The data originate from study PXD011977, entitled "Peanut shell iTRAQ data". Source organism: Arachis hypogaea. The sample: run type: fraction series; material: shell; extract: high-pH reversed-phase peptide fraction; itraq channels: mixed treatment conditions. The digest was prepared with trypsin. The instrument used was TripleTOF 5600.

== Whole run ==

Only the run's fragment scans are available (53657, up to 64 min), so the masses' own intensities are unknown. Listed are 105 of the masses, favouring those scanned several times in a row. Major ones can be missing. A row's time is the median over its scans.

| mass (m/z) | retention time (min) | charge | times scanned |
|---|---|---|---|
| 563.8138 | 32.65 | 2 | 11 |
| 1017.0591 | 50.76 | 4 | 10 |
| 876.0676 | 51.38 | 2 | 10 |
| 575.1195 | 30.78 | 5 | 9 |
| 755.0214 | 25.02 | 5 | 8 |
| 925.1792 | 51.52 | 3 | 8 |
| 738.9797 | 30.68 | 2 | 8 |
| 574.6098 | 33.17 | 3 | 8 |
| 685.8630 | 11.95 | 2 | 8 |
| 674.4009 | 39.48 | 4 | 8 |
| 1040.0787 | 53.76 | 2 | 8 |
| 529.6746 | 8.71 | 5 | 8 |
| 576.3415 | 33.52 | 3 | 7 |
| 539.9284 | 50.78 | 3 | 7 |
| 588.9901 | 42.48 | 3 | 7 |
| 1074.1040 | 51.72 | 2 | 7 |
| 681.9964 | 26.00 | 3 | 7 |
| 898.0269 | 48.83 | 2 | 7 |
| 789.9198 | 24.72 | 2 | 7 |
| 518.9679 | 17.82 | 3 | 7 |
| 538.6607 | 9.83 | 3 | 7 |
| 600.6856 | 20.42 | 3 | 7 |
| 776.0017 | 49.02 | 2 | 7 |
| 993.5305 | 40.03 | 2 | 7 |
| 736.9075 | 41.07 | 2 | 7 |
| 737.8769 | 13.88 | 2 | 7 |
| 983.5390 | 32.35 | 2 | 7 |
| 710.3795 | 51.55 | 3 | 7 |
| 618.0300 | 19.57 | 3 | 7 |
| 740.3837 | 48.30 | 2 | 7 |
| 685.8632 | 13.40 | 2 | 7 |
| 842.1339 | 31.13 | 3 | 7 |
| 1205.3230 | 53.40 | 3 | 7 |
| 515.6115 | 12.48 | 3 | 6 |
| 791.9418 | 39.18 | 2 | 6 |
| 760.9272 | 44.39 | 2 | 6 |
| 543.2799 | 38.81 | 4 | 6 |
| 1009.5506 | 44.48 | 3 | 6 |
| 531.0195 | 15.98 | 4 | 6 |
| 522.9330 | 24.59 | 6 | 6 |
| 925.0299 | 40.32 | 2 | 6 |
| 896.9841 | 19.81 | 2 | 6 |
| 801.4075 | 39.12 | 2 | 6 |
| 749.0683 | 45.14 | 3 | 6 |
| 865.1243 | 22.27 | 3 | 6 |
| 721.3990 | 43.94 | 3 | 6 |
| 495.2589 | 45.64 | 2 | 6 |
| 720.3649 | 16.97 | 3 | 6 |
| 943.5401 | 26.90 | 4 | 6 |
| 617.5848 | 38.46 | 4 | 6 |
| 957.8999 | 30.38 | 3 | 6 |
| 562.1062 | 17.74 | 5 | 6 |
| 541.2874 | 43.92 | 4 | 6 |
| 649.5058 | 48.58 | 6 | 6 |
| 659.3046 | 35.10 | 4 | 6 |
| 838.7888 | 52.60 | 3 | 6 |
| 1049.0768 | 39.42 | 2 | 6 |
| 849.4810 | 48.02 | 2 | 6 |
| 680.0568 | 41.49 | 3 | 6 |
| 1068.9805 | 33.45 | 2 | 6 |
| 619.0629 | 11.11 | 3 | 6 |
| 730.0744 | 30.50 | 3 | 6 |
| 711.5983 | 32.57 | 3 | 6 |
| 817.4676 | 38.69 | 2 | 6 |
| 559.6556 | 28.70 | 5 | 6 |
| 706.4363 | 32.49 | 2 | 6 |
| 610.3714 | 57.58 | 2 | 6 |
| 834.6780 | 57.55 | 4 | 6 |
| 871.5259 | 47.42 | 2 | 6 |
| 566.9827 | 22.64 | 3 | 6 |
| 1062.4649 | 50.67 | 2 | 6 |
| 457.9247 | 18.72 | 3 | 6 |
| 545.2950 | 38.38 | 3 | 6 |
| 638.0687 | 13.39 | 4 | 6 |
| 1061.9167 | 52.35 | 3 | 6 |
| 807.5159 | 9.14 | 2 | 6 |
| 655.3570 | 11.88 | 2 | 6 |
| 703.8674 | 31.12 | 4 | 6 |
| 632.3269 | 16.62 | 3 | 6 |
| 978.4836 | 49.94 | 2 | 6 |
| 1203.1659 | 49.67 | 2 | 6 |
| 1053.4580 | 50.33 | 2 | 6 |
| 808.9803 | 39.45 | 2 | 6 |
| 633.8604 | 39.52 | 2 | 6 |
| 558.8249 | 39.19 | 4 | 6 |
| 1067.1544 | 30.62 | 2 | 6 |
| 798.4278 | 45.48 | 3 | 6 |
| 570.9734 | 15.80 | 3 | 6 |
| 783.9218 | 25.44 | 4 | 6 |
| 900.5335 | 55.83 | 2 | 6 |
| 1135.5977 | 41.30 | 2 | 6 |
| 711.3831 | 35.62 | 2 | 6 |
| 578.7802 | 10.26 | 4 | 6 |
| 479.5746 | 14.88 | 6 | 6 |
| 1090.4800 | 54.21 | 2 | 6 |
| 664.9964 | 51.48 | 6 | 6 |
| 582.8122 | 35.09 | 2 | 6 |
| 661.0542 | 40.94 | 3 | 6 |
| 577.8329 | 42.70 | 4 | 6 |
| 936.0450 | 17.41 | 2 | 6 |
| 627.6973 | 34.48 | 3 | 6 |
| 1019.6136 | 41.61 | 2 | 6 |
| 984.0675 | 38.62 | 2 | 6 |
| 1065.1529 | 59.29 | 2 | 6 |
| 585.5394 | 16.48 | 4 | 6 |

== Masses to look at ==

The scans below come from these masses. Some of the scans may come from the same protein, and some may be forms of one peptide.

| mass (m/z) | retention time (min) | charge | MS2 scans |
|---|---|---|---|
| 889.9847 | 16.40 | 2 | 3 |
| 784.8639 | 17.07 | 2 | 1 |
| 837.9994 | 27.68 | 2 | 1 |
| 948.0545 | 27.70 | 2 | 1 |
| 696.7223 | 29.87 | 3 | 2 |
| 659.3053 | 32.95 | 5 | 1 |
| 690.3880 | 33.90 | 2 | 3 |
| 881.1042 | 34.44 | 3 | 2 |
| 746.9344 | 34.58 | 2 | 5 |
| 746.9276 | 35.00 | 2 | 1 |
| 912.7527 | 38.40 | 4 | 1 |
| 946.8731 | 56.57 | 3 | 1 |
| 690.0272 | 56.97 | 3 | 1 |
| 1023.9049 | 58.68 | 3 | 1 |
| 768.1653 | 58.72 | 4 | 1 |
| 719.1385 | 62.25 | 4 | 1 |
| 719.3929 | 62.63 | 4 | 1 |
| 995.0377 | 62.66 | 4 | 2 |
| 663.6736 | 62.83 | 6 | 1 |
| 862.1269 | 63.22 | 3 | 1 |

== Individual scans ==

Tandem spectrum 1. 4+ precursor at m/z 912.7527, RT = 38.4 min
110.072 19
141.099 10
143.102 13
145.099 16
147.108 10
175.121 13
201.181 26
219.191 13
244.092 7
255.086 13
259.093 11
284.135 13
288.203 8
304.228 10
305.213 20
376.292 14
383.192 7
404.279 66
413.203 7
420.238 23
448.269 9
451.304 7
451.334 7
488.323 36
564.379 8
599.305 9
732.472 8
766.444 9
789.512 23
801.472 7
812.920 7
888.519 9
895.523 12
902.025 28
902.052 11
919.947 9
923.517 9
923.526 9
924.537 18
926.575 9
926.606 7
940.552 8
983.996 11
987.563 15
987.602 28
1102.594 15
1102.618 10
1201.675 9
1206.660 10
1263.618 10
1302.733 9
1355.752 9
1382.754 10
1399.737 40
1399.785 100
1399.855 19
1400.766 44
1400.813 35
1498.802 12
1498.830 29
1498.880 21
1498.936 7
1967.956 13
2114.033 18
Matched peaks: y5 (789.51), y6 +H (926.58), b1 +[iTRAQ8plex]-D (420.24), b5 (923.53), b7 +PW (1206.66), b11++ (812.92), b13++ +VD (919.95), b14++ +Q (984.00), b15 +F (2114.03), b19++ (1263.62), immonium H (110.07), tag ion (305.21)
Possible sequences:
1. [iTRAQ8plex]-DRPLHPWTDSDVDQFIALDPVHGPALK[iTRAQ8plex] [0.90]
Source protein: Succinate dehydrogenase subunit 6, mitochondrial (Ahy_B04g070785, A0A444ZJ86)

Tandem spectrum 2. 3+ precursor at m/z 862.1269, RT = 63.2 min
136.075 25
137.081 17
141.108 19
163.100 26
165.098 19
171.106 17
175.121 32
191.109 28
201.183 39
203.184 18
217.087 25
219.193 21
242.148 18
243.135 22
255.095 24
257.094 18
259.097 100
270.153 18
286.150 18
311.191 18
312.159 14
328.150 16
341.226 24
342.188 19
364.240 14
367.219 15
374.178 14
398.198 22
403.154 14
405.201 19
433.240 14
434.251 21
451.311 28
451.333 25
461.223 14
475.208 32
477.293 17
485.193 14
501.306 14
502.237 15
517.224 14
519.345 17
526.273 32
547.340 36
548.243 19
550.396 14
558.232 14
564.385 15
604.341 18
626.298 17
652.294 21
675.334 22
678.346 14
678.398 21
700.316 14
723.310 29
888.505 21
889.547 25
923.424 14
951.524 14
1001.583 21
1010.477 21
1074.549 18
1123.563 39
Matched peaks: y1 +R (175.12), y6 (652.29), y10 (1010.48), y11 +I (1123.56), b1 +[iTRAQ8plex]-E (434.25), b2 +I (547.34), b5 +MPI (888.51), b6 +L (1001.58), y2-H2O (286.15), a2 (519.35)
Possible sequences:
1. [iTRAQ8plex]-EIMPILMDTLISSLASSSSER [0.90]
Source protein: TOG domain-containing protein (Ahy_B06g081346, A0A444YKV6)

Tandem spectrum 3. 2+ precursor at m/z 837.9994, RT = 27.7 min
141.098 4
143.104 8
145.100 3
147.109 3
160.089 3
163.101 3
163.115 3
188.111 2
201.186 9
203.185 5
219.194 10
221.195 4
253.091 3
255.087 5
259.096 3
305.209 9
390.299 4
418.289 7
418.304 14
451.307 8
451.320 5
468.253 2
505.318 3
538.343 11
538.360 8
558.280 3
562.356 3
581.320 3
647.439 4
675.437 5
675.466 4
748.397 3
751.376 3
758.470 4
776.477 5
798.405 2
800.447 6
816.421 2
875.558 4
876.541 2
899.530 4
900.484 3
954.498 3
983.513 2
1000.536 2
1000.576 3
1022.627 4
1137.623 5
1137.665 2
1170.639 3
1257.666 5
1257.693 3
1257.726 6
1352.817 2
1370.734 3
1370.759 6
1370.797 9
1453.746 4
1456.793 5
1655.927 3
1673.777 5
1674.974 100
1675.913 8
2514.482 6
Matched peaks: y1 +K[iTRAQ8plex] (451.32), y2 +S (538.34), y4 +FD (800.45), y5 +V (899.53), y6 +T (1000.58), y9 +SGI (1257.69), b1 +[iTRAQ8plex]-I (418.30), b3 +SG (562.36), b4 +I (675.44), b5 +T (776.48), b6 +V (875.56), b7 +F (1022.63), b8 +D (1137.67), b5-H2O (758.47), a1 (390.30)
Possible sequences:
1. [iTRAQ8plex]-ISGITVFDSK[iTRAQ8plex] [0.99]
Source protein: Trafficking protein particle complex subunit (Ahy_A03g011599, A0A445DR71)

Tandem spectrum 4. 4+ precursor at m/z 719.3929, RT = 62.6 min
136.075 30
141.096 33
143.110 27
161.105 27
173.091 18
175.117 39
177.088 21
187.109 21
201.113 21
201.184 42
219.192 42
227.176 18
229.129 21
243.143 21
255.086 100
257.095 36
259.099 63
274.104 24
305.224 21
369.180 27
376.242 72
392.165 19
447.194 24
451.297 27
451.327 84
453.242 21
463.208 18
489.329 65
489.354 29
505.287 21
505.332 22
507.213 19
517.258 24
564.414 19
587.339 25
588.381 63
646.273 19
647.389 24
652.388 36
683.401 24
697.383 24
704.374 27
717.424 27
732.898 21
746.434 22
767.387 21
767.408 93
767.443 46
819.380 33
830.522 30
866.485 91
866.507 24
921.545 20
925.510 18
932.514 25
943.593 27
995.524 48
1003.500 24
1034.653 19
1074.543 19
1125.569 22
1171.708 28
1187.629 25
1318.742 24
Matched peaks: y1 +K[iTRAQ8plex] (451.33), y2 +H (588.38), y3 +E (717.42), y5 +IL (943.59), y7 +DI (1171.71), y8 +F (1318.74), b2 +[iTRAQ8plex]-AI (489.33), b3 +Y (652.39), b5 +DV (866.49), b6 +E (995.52), immonium Y (136.08)
Possible sequences:
1. [iTRAQ8plex]-AIYDVEEATSTAFDIILEHK[iTRAQ8plex] as its M+1 isotope [0.99]
Source protein: Sulfhydryl oxidase (Ahy_B09g099929, A0A444XV52)

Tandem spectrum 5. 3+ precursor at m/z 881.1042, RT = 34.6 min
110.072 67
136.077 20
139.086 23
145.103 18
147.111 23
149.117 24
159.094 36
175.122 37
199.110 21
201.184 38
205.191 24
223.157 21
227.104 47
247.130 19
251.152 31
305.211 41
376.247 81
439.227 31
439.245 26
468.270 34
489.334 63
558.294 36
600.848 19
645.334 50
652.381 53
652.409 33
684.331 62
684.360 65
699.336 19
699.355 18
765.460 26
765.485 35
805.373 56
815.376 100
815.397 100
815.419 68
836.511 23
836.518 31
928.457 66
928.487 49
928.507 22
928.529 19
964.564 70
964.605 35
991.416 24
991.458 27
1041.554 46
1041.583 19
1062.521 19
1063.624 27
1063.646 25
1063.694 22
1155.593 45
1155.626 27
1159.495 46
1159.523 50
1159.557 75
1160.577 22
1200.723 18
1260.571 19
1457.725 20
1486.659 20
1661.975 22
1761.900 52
Matched peaks: y5 (558.29), y6 +S (645.33), y7 +C[Carbamidomethyl] (805.37), y8 +W (991.46), y10 +PA (1159.52), y11 +T (1260.57), y13 +PE (1486.66), b1 +[iTRAQ8plex]-Y (468.27), b3 +SE (684.36), b4 +M (815.40), b5 +I (928.49), b6 +I (1041.55), b7 +N (1155.59), immonium Y (136.08), immonium W (159.09), tag ion (305.21)
Possible sequences:
1. [iTRAQ8plex]-YSEMIINPETPAWC[Carbamidomethyl]SPTGQR [0.99]
Source protein: DUF7705 domain-containing protein (Ahy_A09g045151, A0A445BLP2)

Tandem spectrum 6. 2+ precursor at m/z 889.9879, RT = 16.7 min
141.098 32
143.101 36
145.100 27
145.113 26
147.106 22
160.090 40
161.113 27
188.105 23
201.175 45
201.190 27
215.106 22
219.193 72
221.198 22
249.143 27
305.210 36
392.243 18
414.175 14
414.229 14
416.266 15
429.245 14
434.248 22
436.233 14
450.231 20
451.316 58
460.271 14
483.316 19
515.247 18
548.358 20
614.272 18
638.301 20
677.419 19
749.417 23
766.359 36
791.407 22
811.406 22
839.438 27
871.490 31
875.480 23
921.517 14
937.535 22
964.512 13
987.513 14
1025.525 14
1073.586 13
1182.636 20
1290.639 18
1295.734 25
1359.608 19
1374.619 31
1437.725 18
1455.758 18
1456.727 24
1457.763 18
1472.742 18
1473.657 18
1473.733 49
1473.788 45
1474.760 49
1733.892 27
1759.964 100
Matched peaks: no ion series assigned
Possible sequences: no reliable match

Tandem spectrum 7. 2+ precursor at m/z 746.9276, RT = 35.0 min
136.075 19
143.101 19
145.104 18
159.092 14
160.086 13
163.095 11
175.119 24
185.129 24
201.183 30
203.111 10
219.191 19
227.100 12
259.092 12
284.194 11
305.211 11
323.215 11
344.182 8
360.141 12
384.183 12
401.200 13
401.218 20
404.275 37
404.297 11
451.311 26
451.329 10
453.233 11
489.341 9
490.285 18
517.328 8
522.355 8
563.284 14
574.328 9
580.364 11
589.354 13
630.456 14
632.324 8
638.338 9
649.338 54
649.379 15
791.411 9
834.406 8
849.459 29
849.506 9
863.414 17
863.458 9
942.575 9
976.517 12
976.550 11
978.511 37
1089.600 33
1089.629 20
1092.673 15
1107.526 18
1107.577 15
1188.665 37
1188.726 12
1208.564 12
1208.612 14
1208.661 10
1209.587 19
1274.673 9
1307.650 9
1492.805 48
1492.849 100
Matched peaks: y1 +R (175.12), y3 +PE (401.22), y7 (863.41), y8 +L (976.52), y9 +L (1089.60), b1 +[iTRAQ8plex]-V (404.28), b3 +LL (630.46), b7 (1092.67), y3-NH3 (384.18), immonium Y (136.08)
Possible sequences:
1. [iTRAQ8plex]-VLLGYIEPER [0.99]
Source protein: Transcription elongation factor (Ahy_A10g048876, A0A445B626)

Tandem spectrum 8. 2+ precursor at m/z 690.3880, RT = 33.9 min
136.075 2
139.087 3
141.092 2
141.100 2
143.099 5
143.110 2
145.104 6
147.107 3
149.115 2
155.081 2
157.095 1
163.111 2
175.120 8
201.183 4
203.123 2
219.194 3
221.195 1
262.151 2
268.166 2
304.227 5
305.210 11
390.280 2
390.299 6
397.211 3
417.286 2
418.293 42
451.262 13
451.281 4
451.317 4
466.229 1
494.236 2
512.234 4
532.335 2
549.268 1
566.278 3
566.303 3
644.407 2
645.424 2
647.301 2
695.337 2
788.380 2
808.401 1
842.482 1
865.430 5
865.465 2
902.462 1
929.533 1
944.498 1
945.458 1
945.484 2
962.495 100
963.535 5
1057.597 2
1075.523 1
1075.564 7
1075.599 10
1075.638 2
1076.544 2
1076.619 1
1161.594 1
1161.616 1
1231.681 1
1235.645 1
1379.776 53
Matched peaks: y1 +R (175.12), y3 +YI (451.26), y4 +D (566.30), y5 +E (695.34), y7 +GI (865.43), y8 +P (962.50), b1 +[iTRAQ8plex]-I (418.29), b6 (929.53), y4-NH3 (549.27), y8-H2O (944.50), y8-NH3 (945.46), a1 (390.30), int. PG (155.08), int. PGI (268.17), int. PGIE (397.21), int. PGIED (512.23), immonium Y (136.08)
Possible sequences:
1. [iTRAQ8plex]-IPGIEDYIR [0.95]
Source protein: AB hydrolase-1 domain-containing protein (Ahy_B03g066876, A0A445A5E1)

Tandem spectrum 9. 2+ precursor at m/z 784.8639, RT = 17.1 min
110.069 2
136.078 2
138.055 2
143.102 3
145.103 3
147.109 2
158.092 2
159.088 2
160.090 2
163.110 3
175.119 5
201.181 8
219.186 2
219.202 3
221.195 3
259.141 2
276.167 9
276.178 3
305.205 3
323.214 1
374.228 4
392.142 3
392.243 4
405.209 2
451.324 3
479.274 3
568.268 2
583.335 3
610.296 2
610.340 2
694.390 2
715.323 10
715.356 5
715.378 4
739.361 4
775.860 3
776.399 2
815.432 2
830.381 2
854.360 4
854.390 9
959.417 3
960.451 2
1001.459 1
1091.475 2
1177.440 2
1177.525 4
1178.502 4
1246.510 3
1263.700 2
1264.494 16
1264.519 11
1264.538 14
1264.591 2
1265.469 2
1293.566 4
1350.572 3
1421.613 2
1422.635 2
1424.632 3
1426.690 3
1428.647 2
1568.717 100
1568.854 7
Matched peaks: y1 +R (175.12), y2 +T (276.17), y3 +E (405.21), y4 +Y (568.27), y6 +DF (830.38), y7 +E (959.42), b1 +[iTRAQ8plex]-S (392.24), b2 +S (479.27), b4 +ME (739.36), b5 +D (854.39), b6 +F (1001.46), b8 +YE (1293.57), y1-NH3 (158.09), y2-NH3 (259.14), p-H2O++ (775.86), p (1568.72), immonium Y (136.08)
Possible sequences:
1. [iTRAQ8plex]-SSMEDFYETR [0.99]
Source protein: protein-serine/threonine phosphatase (Ahy_B10g104649, A0A444X637)

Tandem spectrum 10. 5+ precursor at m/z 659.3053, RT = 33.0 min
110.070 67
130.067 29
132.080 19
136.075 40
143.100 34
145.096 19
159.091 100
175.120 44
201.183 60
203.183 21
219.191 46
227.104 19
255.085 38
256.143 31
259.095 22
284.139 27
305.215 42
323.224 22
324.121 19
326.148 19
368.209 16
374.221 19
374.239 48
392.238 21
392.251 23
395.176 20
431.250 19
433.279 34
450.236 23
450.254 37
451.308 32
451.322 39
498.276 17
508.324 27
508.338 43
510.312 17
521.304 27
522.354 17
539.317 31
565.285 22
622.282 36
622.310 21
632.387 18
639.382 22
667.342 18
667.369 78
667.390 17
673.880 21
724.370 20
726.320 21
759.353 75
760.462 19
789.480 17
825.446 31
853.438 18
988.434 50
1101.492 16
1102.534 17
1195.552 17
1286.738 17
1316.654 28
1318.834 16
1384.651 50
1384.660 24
Matched peaks: y1 +R (175.12), y3 +FQ (450.25), y4 +D (565.29), y5 +G (622.28), y6 +H (759.35), y8 +ND (988.43), y9 +L (1101.49), y11 +PW (1384.65), b1 +[iTRAQ8plex]-S (392.25), b2 +F (539.32), b3 +Q (667.37), b4 +W (853.44), b2-H2O (521.30), a3 (639.38), int. TSH (326.15), immonium H (110.07), immonium W (159.09), tag ion (305.22)
Possible sequences:
1. [iTRAQ8plex]-SFQWVTSHADGTGTEPWLNDHGDFQR [0.90]
Source protein: Alpha/beta hydrolase fold-3 domain-containing protein (Ahy_B10g103163, A0A444X3C5)

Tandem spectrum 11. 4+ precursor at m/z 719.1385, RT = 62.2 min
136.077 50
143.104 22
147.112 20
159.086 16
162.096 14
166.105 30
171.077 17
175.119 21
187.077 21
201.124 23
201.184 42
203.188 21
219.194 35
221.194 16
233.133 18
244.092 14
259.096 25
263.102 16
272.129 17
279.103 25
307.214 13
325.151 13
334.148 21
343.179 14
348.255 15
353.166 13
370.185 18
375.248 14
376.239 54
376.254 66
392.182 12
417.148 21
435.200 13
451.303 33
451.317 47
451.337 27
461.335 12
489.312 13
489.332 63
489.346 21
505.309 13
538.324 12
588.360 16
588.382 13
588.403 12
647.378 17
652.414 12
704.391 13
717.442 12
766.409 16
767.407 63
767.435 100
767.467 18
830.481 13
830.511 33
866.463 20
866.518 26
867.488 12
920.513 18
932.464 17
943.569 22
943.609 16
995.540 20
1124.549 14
Matched peaks: y1 +K[iTRAQ8plex] (451.32), y2 +H (588.38), y4 +LE (830.51), y5 +I (943.57), b1 +[iTRAQ8plex]-A (376.25), b2 +I (489.33), b3 +Y (652.41), b4 +D (767.44), b6 +VE (995.54), a1 (348.26), a2 (461.34), int. IYD (392.18), immonium Y (136.08)
Possible sequences:
1. [iTRAQ8plex]-AIYDVEEATSTAFDIILEHK[iTRAQ8plex] [0.90]
Source protein: Sulfhydryl oxidase (Ahy_B09g099929, A0A444XV52)

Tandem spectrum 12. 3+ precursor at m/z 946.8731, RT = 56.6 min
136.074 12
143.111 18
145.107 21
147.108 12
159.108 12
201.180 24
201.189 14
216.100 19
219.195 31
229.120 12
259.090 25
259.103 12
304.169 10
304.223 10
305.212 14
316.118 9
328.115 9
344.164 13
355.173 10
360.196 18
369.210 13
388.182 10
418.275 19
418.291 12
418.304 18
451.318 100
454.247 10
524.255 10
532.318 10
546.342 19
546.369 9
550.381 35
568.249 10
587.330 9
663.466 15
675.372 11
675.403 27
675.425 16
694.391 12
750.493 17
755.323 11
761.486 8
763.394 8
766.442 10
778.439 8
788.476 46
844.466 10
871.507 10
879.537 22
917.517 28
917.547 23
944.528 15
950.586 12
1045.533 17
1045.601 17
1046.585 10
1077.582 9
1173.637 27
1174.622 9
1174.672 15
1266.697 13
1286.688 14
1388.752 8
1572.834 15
Matched peaks: y1 +K[iTRAQ8plex] (451.32), y2 +V (550.38), y3 +L (663.47), y4 +S (750.49), y5 +E (879.54), y6 +A (950.59), y9 +STQ (1266.70), b1 +[iTRAQ8plex]-I (418.29), b2 +Q (546.34), b3 +E (675.40), b4 +L (788.48), b5 +E (917.52), b6 +Q (1045.60), b7 +Q (1173.64), b11 (1572.83), int. ASTQ (388.18), tag ion (305.21)
Possible sequences:
1. [iTRAQ8plex]-IQELEQQITNASTQAESLVK[iTRAQ8plex] [0.99]
Source protein: PX domain-containing protein (Ahy_A07g032525, A0A445C702)

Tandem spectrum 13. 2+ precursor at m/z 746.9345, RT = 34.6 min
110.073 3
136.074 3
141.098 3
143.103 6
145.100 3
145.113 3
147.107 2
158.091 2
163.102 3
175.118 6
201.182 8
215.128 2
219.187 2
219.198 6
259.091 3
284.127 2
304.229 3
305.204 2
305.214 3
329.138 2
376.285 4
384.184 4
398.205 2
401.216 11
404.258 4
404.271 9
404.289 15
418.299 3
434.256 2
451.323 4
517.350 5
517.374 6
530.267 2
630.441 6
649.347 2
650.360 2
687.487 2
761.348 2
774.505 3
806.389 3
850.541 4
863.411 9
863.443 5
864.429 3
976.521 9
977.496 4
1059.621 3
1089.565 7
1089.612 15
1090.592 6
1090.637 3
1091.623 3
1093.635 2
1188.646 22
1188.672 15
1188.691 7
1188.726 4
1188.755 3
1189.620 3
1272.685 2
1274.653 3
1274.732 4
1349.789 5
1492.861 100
Same precursor as scan 7 and at about the same time. Recurring here: scan 7's b3, y1, y3, y7, y8 and y9.
Matched peaks: y1 +R (175.12), y3 +PE (401.22), y4 +E (530.27), y6 +YI (806.39), y7 +G (863.41), y8 +L (976.52), y9 +L (1089.61), b1 +[iTRAQ8plex]-V (404.29), b2 +L (517.37), b3 +L (630.44), b4 +G (687.49), b5 +Y (850.54), y1-NH3 (158.09), y3-NH3 (384.18), a1 (376.29), immonium Y (136.07), tag ion (305.21)
Possible sequences:
1. [iTRAQ8plex]-VLLGYIEPER [0.99]
Source protein: Transcription elongation factor (Ahy_A10g048876, A0A445B626)

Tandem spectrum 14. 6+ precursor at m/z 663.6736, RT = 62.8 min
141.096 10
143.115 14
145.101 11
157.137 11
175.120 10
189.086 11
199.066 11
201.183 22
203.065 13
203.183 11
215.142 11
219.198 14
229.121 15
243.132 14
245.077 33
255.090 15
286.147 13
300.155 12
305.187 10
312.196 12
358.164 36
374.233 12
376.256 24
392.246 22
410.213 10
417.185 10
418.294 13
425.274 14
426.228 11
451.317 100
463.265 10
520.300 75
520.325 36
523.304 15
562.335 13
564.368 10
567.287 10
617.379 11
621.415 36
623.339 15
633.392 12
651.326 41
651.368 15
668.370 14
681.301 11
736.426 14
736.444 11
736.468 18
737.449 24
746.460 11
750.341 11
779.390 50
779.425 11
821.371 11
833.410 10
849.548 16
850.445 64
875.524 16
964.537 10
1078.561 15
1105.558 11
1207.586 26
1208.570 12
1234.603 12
Matched peaks: y1 +K[iTRAQ8plex] (451.32), y3 +GL (621.42), y4 +D (736.44), y5 +L (849.55), y5++ (425.27), b1 +[iTRAQ8plex]-S (392.25), b3 +AG (520.30), b5 +MQ (779.39), b6 +A (850.45), b8 +ID (1078.56), b9 +E (1207.59), b6-NH3 (833.41), int. AID (300.16), int. PTLLH (562.34)
Possible sequences:
1. [iTRAQ8plex]-SAGMQAIDEIVPTLLHALEDDETSDTALDGLK[iTRAQ8plex] [0.90]
Source protein: TOG domain-containing protein (Ahy_B06g081346, A0A444YKV6)

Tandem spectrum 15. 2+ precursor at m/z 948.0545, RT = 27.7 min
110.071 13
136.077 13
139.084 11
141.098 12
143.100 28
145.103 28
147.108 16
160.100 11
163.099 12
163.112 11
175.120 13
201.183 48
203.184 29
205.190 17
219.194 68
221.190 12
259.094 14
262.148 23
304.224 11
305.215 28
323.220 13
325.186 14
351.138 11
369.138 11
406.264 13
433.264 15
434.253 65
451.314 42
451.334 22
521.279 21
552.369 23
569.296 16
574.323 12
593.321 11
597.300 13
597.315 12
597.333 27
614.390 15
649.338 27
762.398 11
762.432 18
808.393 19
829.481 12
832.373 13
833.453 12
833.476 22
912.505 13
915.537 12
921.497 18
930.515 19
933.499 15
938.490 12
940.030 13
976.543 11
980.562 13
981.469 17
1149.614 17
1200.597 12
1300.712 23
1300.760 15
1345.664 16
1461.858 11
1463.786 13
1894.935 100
Matched peaks: y1 +K[iTRAQ8plex] (451.31), y2 +Y (614.39), y5 +STL (915.54), b1 +[iTRAQ8plex]-E (434.25), b2 +S (521.28), b4 +AG (649.34), b5 +L (762.43), b6 +A (833.48), b3-H2O (574.32), a1 (406.26), immonium Y (136.08)
Possible sequences:
1. [iTRAQ8plex]-ESAGLAFSTLYK[iTRAQ8plex] [0.99]
Source protein: TOG domain-containing protein (Ahy_B06g081346, A0A444YKV6)

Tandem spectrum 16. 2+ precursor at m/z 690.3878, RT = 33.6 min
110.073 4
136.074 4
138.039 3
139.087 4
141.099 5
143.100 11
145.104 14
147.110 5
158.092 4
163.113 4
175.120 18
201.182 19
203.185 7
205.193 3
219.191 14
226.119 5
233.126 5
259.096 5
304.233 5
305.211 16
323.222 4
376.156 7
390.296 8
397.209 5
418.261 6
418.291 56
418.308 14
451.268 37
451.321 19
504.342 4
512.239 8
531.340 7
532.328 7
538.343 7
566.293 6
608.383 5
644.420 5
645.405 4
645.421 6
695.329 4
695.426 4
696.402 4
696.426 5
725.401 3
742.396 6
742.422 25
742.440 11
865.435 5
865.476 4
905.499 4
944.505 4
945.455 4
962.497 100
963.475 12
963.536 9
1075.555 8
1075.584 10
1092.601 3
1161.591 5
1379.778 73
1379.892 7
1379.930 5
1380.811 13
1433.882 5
The same precursor as scan 8 and at about the same time. Recurring here: that scan's b1, y1, y3, y4, y5, y7 and y8.
Matched peaks: y1 +R (175.12), y3 +YI (451.27), y4 +D (566.29), y5 +E (695.33), y7 +GI (865.44), y8 +P (962.50), b1 +[iTRAQ8plex]-I (418.29), b7 (1092.60), y1-NH3 (158.09), y8-NH3 (945.46), a1 (390.30), p (1379.78), int. PGIE (397.21), int. PGIED (512.24), immonium Y (136.07), tag ion (305.21)
Possible sequences:
1. [iTRAQ8plex]-IPGIEDYIR [0.99]
Source protein: AB hydrolase-1 domain-containing protein (Ahy_B03g066876, A0A445A5E1)

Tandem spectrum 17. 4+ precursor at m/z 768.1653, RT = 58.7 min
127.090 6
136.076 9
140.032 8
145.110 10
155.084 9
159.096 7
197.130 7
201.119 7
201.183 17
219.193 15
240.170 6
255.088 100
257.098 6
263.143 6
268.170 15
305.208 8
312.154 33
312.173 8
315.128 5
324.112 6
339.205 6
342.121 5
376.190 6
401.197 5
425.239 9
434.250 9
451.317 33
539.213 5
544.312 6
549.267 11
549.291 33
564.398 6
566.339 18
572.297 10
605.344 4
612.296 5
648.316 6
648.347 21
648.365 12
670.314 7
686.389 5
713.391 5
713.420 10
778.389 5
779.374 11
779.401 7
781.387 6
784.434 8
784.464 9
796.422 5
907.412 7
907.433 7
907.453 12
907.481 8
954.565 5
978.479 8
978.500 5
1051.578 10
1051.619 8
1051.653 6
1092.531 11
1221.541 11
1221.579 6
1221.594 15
Matched peaks: y1 +K[iTRAQ8plex] (451.32), y2 +D (566.34), y3 +F (713.42), y4 +A (784.46), y6 +GL (954.57), y7 +P (1051.62), b1 +[iTRAQ8plex]-E (434.25), b2 +D (549.29), b3 +V (648.35), b4 +M (779.40), b5 +Q (907.45), b6 +A (978.48), b7 +N (1092.53), b8 +E (1221.58), int. PVD (312.15), int. PGLA (339.21), int. DLF (376.19), int. PVDL (425.24)
Possible sequences:
1. [iTRAQ8plex]-EDVMQANEPVDLFLLPGLAFDK[iTRAQ8plex] [0.99]
Source protein: 5-formyltetrahydrofolate cyclo-ligase (Ahy_A05g025786, A0A445D9F7)

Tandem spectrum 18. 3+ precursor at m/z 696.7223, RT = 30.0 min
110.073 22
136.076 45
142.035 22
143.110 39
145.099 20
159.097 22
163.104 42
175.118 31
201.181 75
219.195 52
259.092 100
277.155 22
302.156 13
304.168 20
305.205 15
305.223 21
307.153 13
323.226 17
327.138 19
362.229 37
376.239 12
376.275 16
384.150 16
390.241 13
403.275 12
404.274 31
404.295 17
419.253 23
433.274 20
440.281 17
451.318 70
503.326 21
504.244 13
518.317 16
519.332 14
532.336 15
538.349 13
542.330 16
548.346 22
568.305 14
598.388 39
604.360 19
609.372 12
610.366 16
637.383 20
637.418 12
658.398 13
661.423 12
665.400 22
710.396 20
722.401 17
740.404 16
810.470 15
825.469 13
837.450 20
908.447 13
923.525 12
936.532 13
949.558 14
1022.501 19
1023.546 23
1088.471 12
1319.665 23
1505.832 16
Matched peaks: y1 +K[iTRAQ8plex] (451.32), y2 +F (598.39), b1 +[iTRAQ8plex]-V (404.27), b2 +N (518.32), b3 +F (665.40), b4 +G (722.40), b7 +NAN[Deamidated] (1022.50), y4-NH3++ (376.24), y6-NH3 (936.53), a1 (376.28), a3 (637.38)
Possible sequences:
1. [iTRAQ8plex]-VNFGNAN[Deamidated]LQGAVFK[iTRAQ8plex] [0.55]
2. [iTRAQ8plex]-VNFGN[Deamidated]ANLQGAVFK[iTRAQ8plex] [0.40]
Source protein: Thylakoid lumenal 17.4 kDa protein (Ahy_A08g037986, A0A445BSA5)

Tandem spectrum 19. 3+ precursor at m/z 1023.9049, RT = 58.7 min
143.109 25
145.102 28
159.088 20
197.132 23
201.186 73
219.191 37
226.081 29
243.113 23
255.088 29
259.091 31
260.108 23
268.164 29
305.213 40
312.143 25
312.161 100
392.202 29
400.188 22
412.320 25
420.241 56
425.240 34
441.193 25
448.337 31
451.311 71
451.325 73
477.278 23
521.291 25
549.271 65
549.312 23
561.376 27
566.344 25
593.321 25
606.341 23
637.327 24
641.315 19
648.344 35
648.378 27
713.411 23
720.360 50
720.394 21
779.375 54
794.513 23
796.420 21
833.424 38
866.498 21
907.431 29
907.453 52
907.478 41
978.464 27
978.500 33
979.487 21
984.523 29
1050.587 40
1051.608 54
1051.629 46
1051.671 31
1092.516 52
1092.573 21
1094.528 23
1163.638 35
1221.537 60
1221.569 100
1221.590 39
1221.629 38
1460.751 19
Same neutral mass as scan 17, at another charge and at about the same time. Shared peaks include that scan's b5, b6, b7, b8, y1, y2, y3 and y7.
Matched peaks: y1 +K[iTRAQ8plex] (451.31), y2 +D (566.34), y3 +F (713.41), y7 (1051.61), b3 +[iTRAQ8plex]-EDV (648.34), b5 +MQ (907.45), b6 +A (978.50), b7 +N (1092.52), b8 +E (1221.57), y2-NH3 (549.31), a2 (521.29), int. LPG (268.16), int. PVDL (425.24), tag ion (305.21)
Possible sequences:
1. [iTRAQ8plex]-EDVMQANEPVDLFLLPGLAFDK[iTRAQ8plex] [0.90]
Source protein: 5-formyltetrahydrofolate cyclo-ligase (Ahy_A05g025786, A0A445D9F7)

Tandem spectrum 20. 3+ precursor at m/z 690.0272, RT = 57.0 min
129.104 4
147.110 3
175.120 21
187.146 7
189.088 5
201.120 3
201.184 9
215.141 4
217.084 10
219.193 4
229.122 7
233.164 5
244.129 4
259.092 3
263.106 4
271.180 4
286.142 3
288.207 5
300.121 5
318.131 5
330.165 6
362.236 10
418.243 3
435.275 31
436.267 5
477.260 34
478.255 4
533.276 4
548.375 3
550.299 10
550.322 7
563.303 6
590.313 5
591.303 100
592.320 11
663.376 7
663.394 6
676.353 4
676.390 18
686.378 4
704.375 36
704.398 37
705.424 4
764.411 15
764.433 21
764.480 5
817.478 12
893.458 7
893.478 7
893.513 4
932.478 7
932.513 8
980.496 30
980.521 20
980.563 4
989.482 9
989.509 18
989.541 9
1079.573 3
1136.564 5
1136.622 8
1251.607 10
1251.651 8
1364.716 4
Matched peaks: y1 +R (175.12), y2 +L (288.21), y3 +F (435.28), y4 +D (550.30), y5 +L (663.38), y6 +T (764.43), y7 +E (893.48), y8 +S (980.50), y9 +V (1079.57), y10 +G (1136.62), y11 +D (1251.61), y12 +I (1364.72), b1 +[iTRAQ8plex]-G (362.24), b2 +D (477.26), b3 +N (591.30), b4 +L (704.40), b5 +I (817.48), b6 +D (932.51), b7 +G (989.51), y2-NH3 (271.18), y3-NH3 (418.24), y4-NH3 (533.28), b4-H2O (686.38), a3 (563.30), int. TL-CO (187.15), int. SE-CO (189.09), int. TL (215.14), int. SE (217.08), int. GVS (244.13), int. DF (263.11), int. IDG (286.14), int. SET-H2O (300.12), int. SET (318.13), int. TLD (330.17)
Possible sequences:
1. [iTRAQ8plex]-GDNLIDGVSETLDFLR [0.99]
Source protein: Phosphoglycolate phosphatase (Ahy_A04g021029, A0A445DJ24)

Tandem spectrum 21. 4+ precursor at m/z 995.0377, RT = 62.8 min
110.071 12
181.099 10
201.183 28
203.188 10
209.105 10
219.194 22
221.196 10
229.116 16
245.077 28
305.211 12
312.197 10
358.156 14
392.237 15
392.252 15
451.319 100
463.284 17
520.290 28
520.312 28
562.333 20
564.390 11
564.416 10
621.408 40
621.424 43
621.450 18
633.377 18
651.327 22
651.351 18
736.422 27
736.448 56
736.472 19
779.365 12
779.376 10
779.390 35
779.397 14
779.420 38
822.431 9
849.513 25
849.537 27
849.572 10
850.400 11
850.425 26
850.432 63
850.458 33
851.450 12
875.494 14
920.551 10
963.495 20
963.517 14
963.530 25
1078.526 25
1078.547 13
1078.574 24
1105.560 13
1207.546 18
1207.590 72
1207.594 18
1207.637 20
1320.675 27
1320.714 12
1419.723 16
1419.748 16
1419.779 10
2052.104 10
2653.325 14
Same neutral mass as scan 14, in a different charge state and at about the same time. Recurring here: scan 14's b5, b6, b8, b9, y1, y3, y4 and y5.
Matched peaks: y1 +K[iTRAQ8plex] (451.32), y3 +GL (621.42), y4 +D (736.45), y5 +L (849.54), y15++ (963.50), b1 +[iTRAQ8plex]-S (392.25), b2 +A (463.28), b3 +G (520.31), b4 +M (651.35), b5 +Q (779.40), b6 +A (850.43), b7 +I (963.53), b8 +D (1078.55), b9 +E (1207.59), b10 +I (1320.68), b11 +V (1419.75), b17 (2052.10), b22 (2653.33), int. PTLLH (562.33), int. PTLLHA (633.38), immonium H (110.07), tag ion (305.21)
Possible sequences:
1. [iTRAQ8plex]-SAGMQAIDEIVPTLLHALEDDETSDTALDGLK[iTRAQ8plex] [0.99]
Source protein: TOG domain-containing protein (Ahy_B06g081346, A0A444YKV6)

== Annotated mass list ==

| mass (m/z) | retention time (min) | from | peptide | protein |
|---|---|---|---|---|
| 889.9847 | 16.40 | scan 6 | unassigned | - |
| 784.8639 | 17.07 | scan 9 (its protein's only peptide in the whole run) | [iTRAQ8plex]-SSMEDFYETR | protein-serine/threonine phosphatase (A0A444X637) (rests on one peptide) |
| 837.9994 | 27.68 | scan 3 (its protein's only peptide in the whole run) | [iTRAQ8plex]-ISGITVFDSK[iTRAQ8plex] | Trafficking protein particle complex subunit (A0A445DR71) (rests on one peptide) |
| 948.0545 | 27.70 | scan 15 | [iTRAQ8plex]-ESAGLAFSTLYK[iTRAQ8plex] | TOG domain-containing protein (A0A444YKV6) |
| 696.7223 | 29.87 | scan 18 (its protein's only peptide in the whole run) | [iTRAQ8plex]-VNFGNAN[Deamidated]LQGAVFK[iTRAQ8plex] (site uncertain) | Thylakoid lumenal 17.4 kDa protein (A0A445BSA5) (rests on one peptide) |
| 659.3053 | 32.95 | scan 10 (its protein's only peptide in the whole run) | [iTRAQ8plex]-SFQWVTSHADGTGTEPWLNDHGDFQR | Alpha/beta hydrolase fold-3 domain-containing protein (A0A444X3C5) (rests on one peptide) |
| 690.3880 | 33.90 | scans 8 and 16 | [iTRAQ8plex]-IPGIEDYIR | AB hydrolase-1 domain-containing protein (A0A445A5E1) |
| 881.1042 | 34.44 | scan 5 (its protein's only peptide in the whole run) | [iTRAQ8plex]-YSEMIINPETPAWC[Carbamidomethyl]SPTGQR | DUF7705 domain-containing protein (A0A445BLP2) (rests on one peptide) |
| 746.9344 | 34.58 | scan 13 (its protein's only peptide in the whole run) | [iTRAQ8plex]-VLLGYIEPER | Transcription elongation factor (A0A445B626) (rests on one peptide) |
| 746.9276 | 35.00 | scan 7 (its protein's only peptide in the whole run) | [iTRAQ8plex]-VLLGYIEPER | Transcription elongation factor (A0A445B626) (rests on one peptide) |
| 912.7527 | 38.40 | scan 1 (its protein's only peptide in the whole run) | [iTRAQ8plex]-DRPLHPWTDSDVDQFIALDPVHGPALK[iTRAQ8plex] | Succinate dehydrogenase subunit 6, mitochondrial (A0A444ZJ86) (rests on one peptide) |
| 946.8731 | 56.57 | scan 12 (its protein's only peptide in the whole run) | [iTRAQ8plex]-IQELEQQITNASTQAESLVK[iTRAQ8plex] | PX domain-containing protein (A0A445C702) (rests on one peptide) |
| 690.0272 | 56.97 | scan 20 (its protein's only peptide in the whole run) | [iTRAQ8plex]-GDNLIDGVSETLDFLR | Phosphoglycolate phosphatase (A0A445DJ24) (rests on one peptide) |
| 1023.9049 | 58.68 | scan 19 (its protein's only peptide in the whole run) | [iTRAQ8plex]-EDVMQANEPVDLFLLPGLAFDK[iTRAQ8plex] | 5-formyltetrahydrofolate cyclo-ligase (A0A445D9F7) (rests on one peptide) |
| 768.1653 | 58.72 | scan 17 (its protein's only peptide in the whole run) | [iTRAQ8plex]-EDVMQANEPVDLFLLPGLAFDK[iTRAQ8plex] | 5-formyltetrahydrofolate cyclo-ligase (A0A445D9F7) (rests on one peptide) |
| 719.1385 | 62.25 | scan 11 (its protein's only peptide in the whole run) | [iTRAQ8plex]-AIYDVEEATSTAFDIILEHK[iTRAQ8plex] | Sulfhydryl oxidase (A0A444XV52) (rests on one peptide) |
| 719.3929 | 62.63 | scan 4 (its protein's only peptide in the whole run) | [iTRAQ8plex]-AIYDVEEATSTAFDIILEHK[iTRAQ8plex] as its M+1 isotope | Sulfhydryl oxidase (A0A444XV52) (rests on one peptide) |
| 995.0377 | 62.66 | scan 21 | [iTRAQ8plex]-SAGMQAIDEIVPTLLHALEDDETSDTALDGLK[iTRAQ8plex] | TOG domain-containing protein (A0A444YKV6) |
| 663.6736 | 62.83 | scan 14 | [iTRAQ8plex]-SAGMQAIDEIVPTLLHALEDDETSDTALDGLK[iTRAQ8plex] | TOG domain-containing protein (A0A444YKV6) |
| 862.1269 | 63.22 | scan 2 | [iTRAQ8plex]-EIMPILMDTLISSLASSSSER | TOG domain-containing protein (A0A444YKV6) |

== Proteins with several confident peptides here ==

- Scans 2, 14, 15 and 21: 3 peptides of TOG domain-containing protein (Ahy_B06g081346, A0A444YKV6). These scans cover residues 1909-1929 and 2011-2054 of its 2664 residues.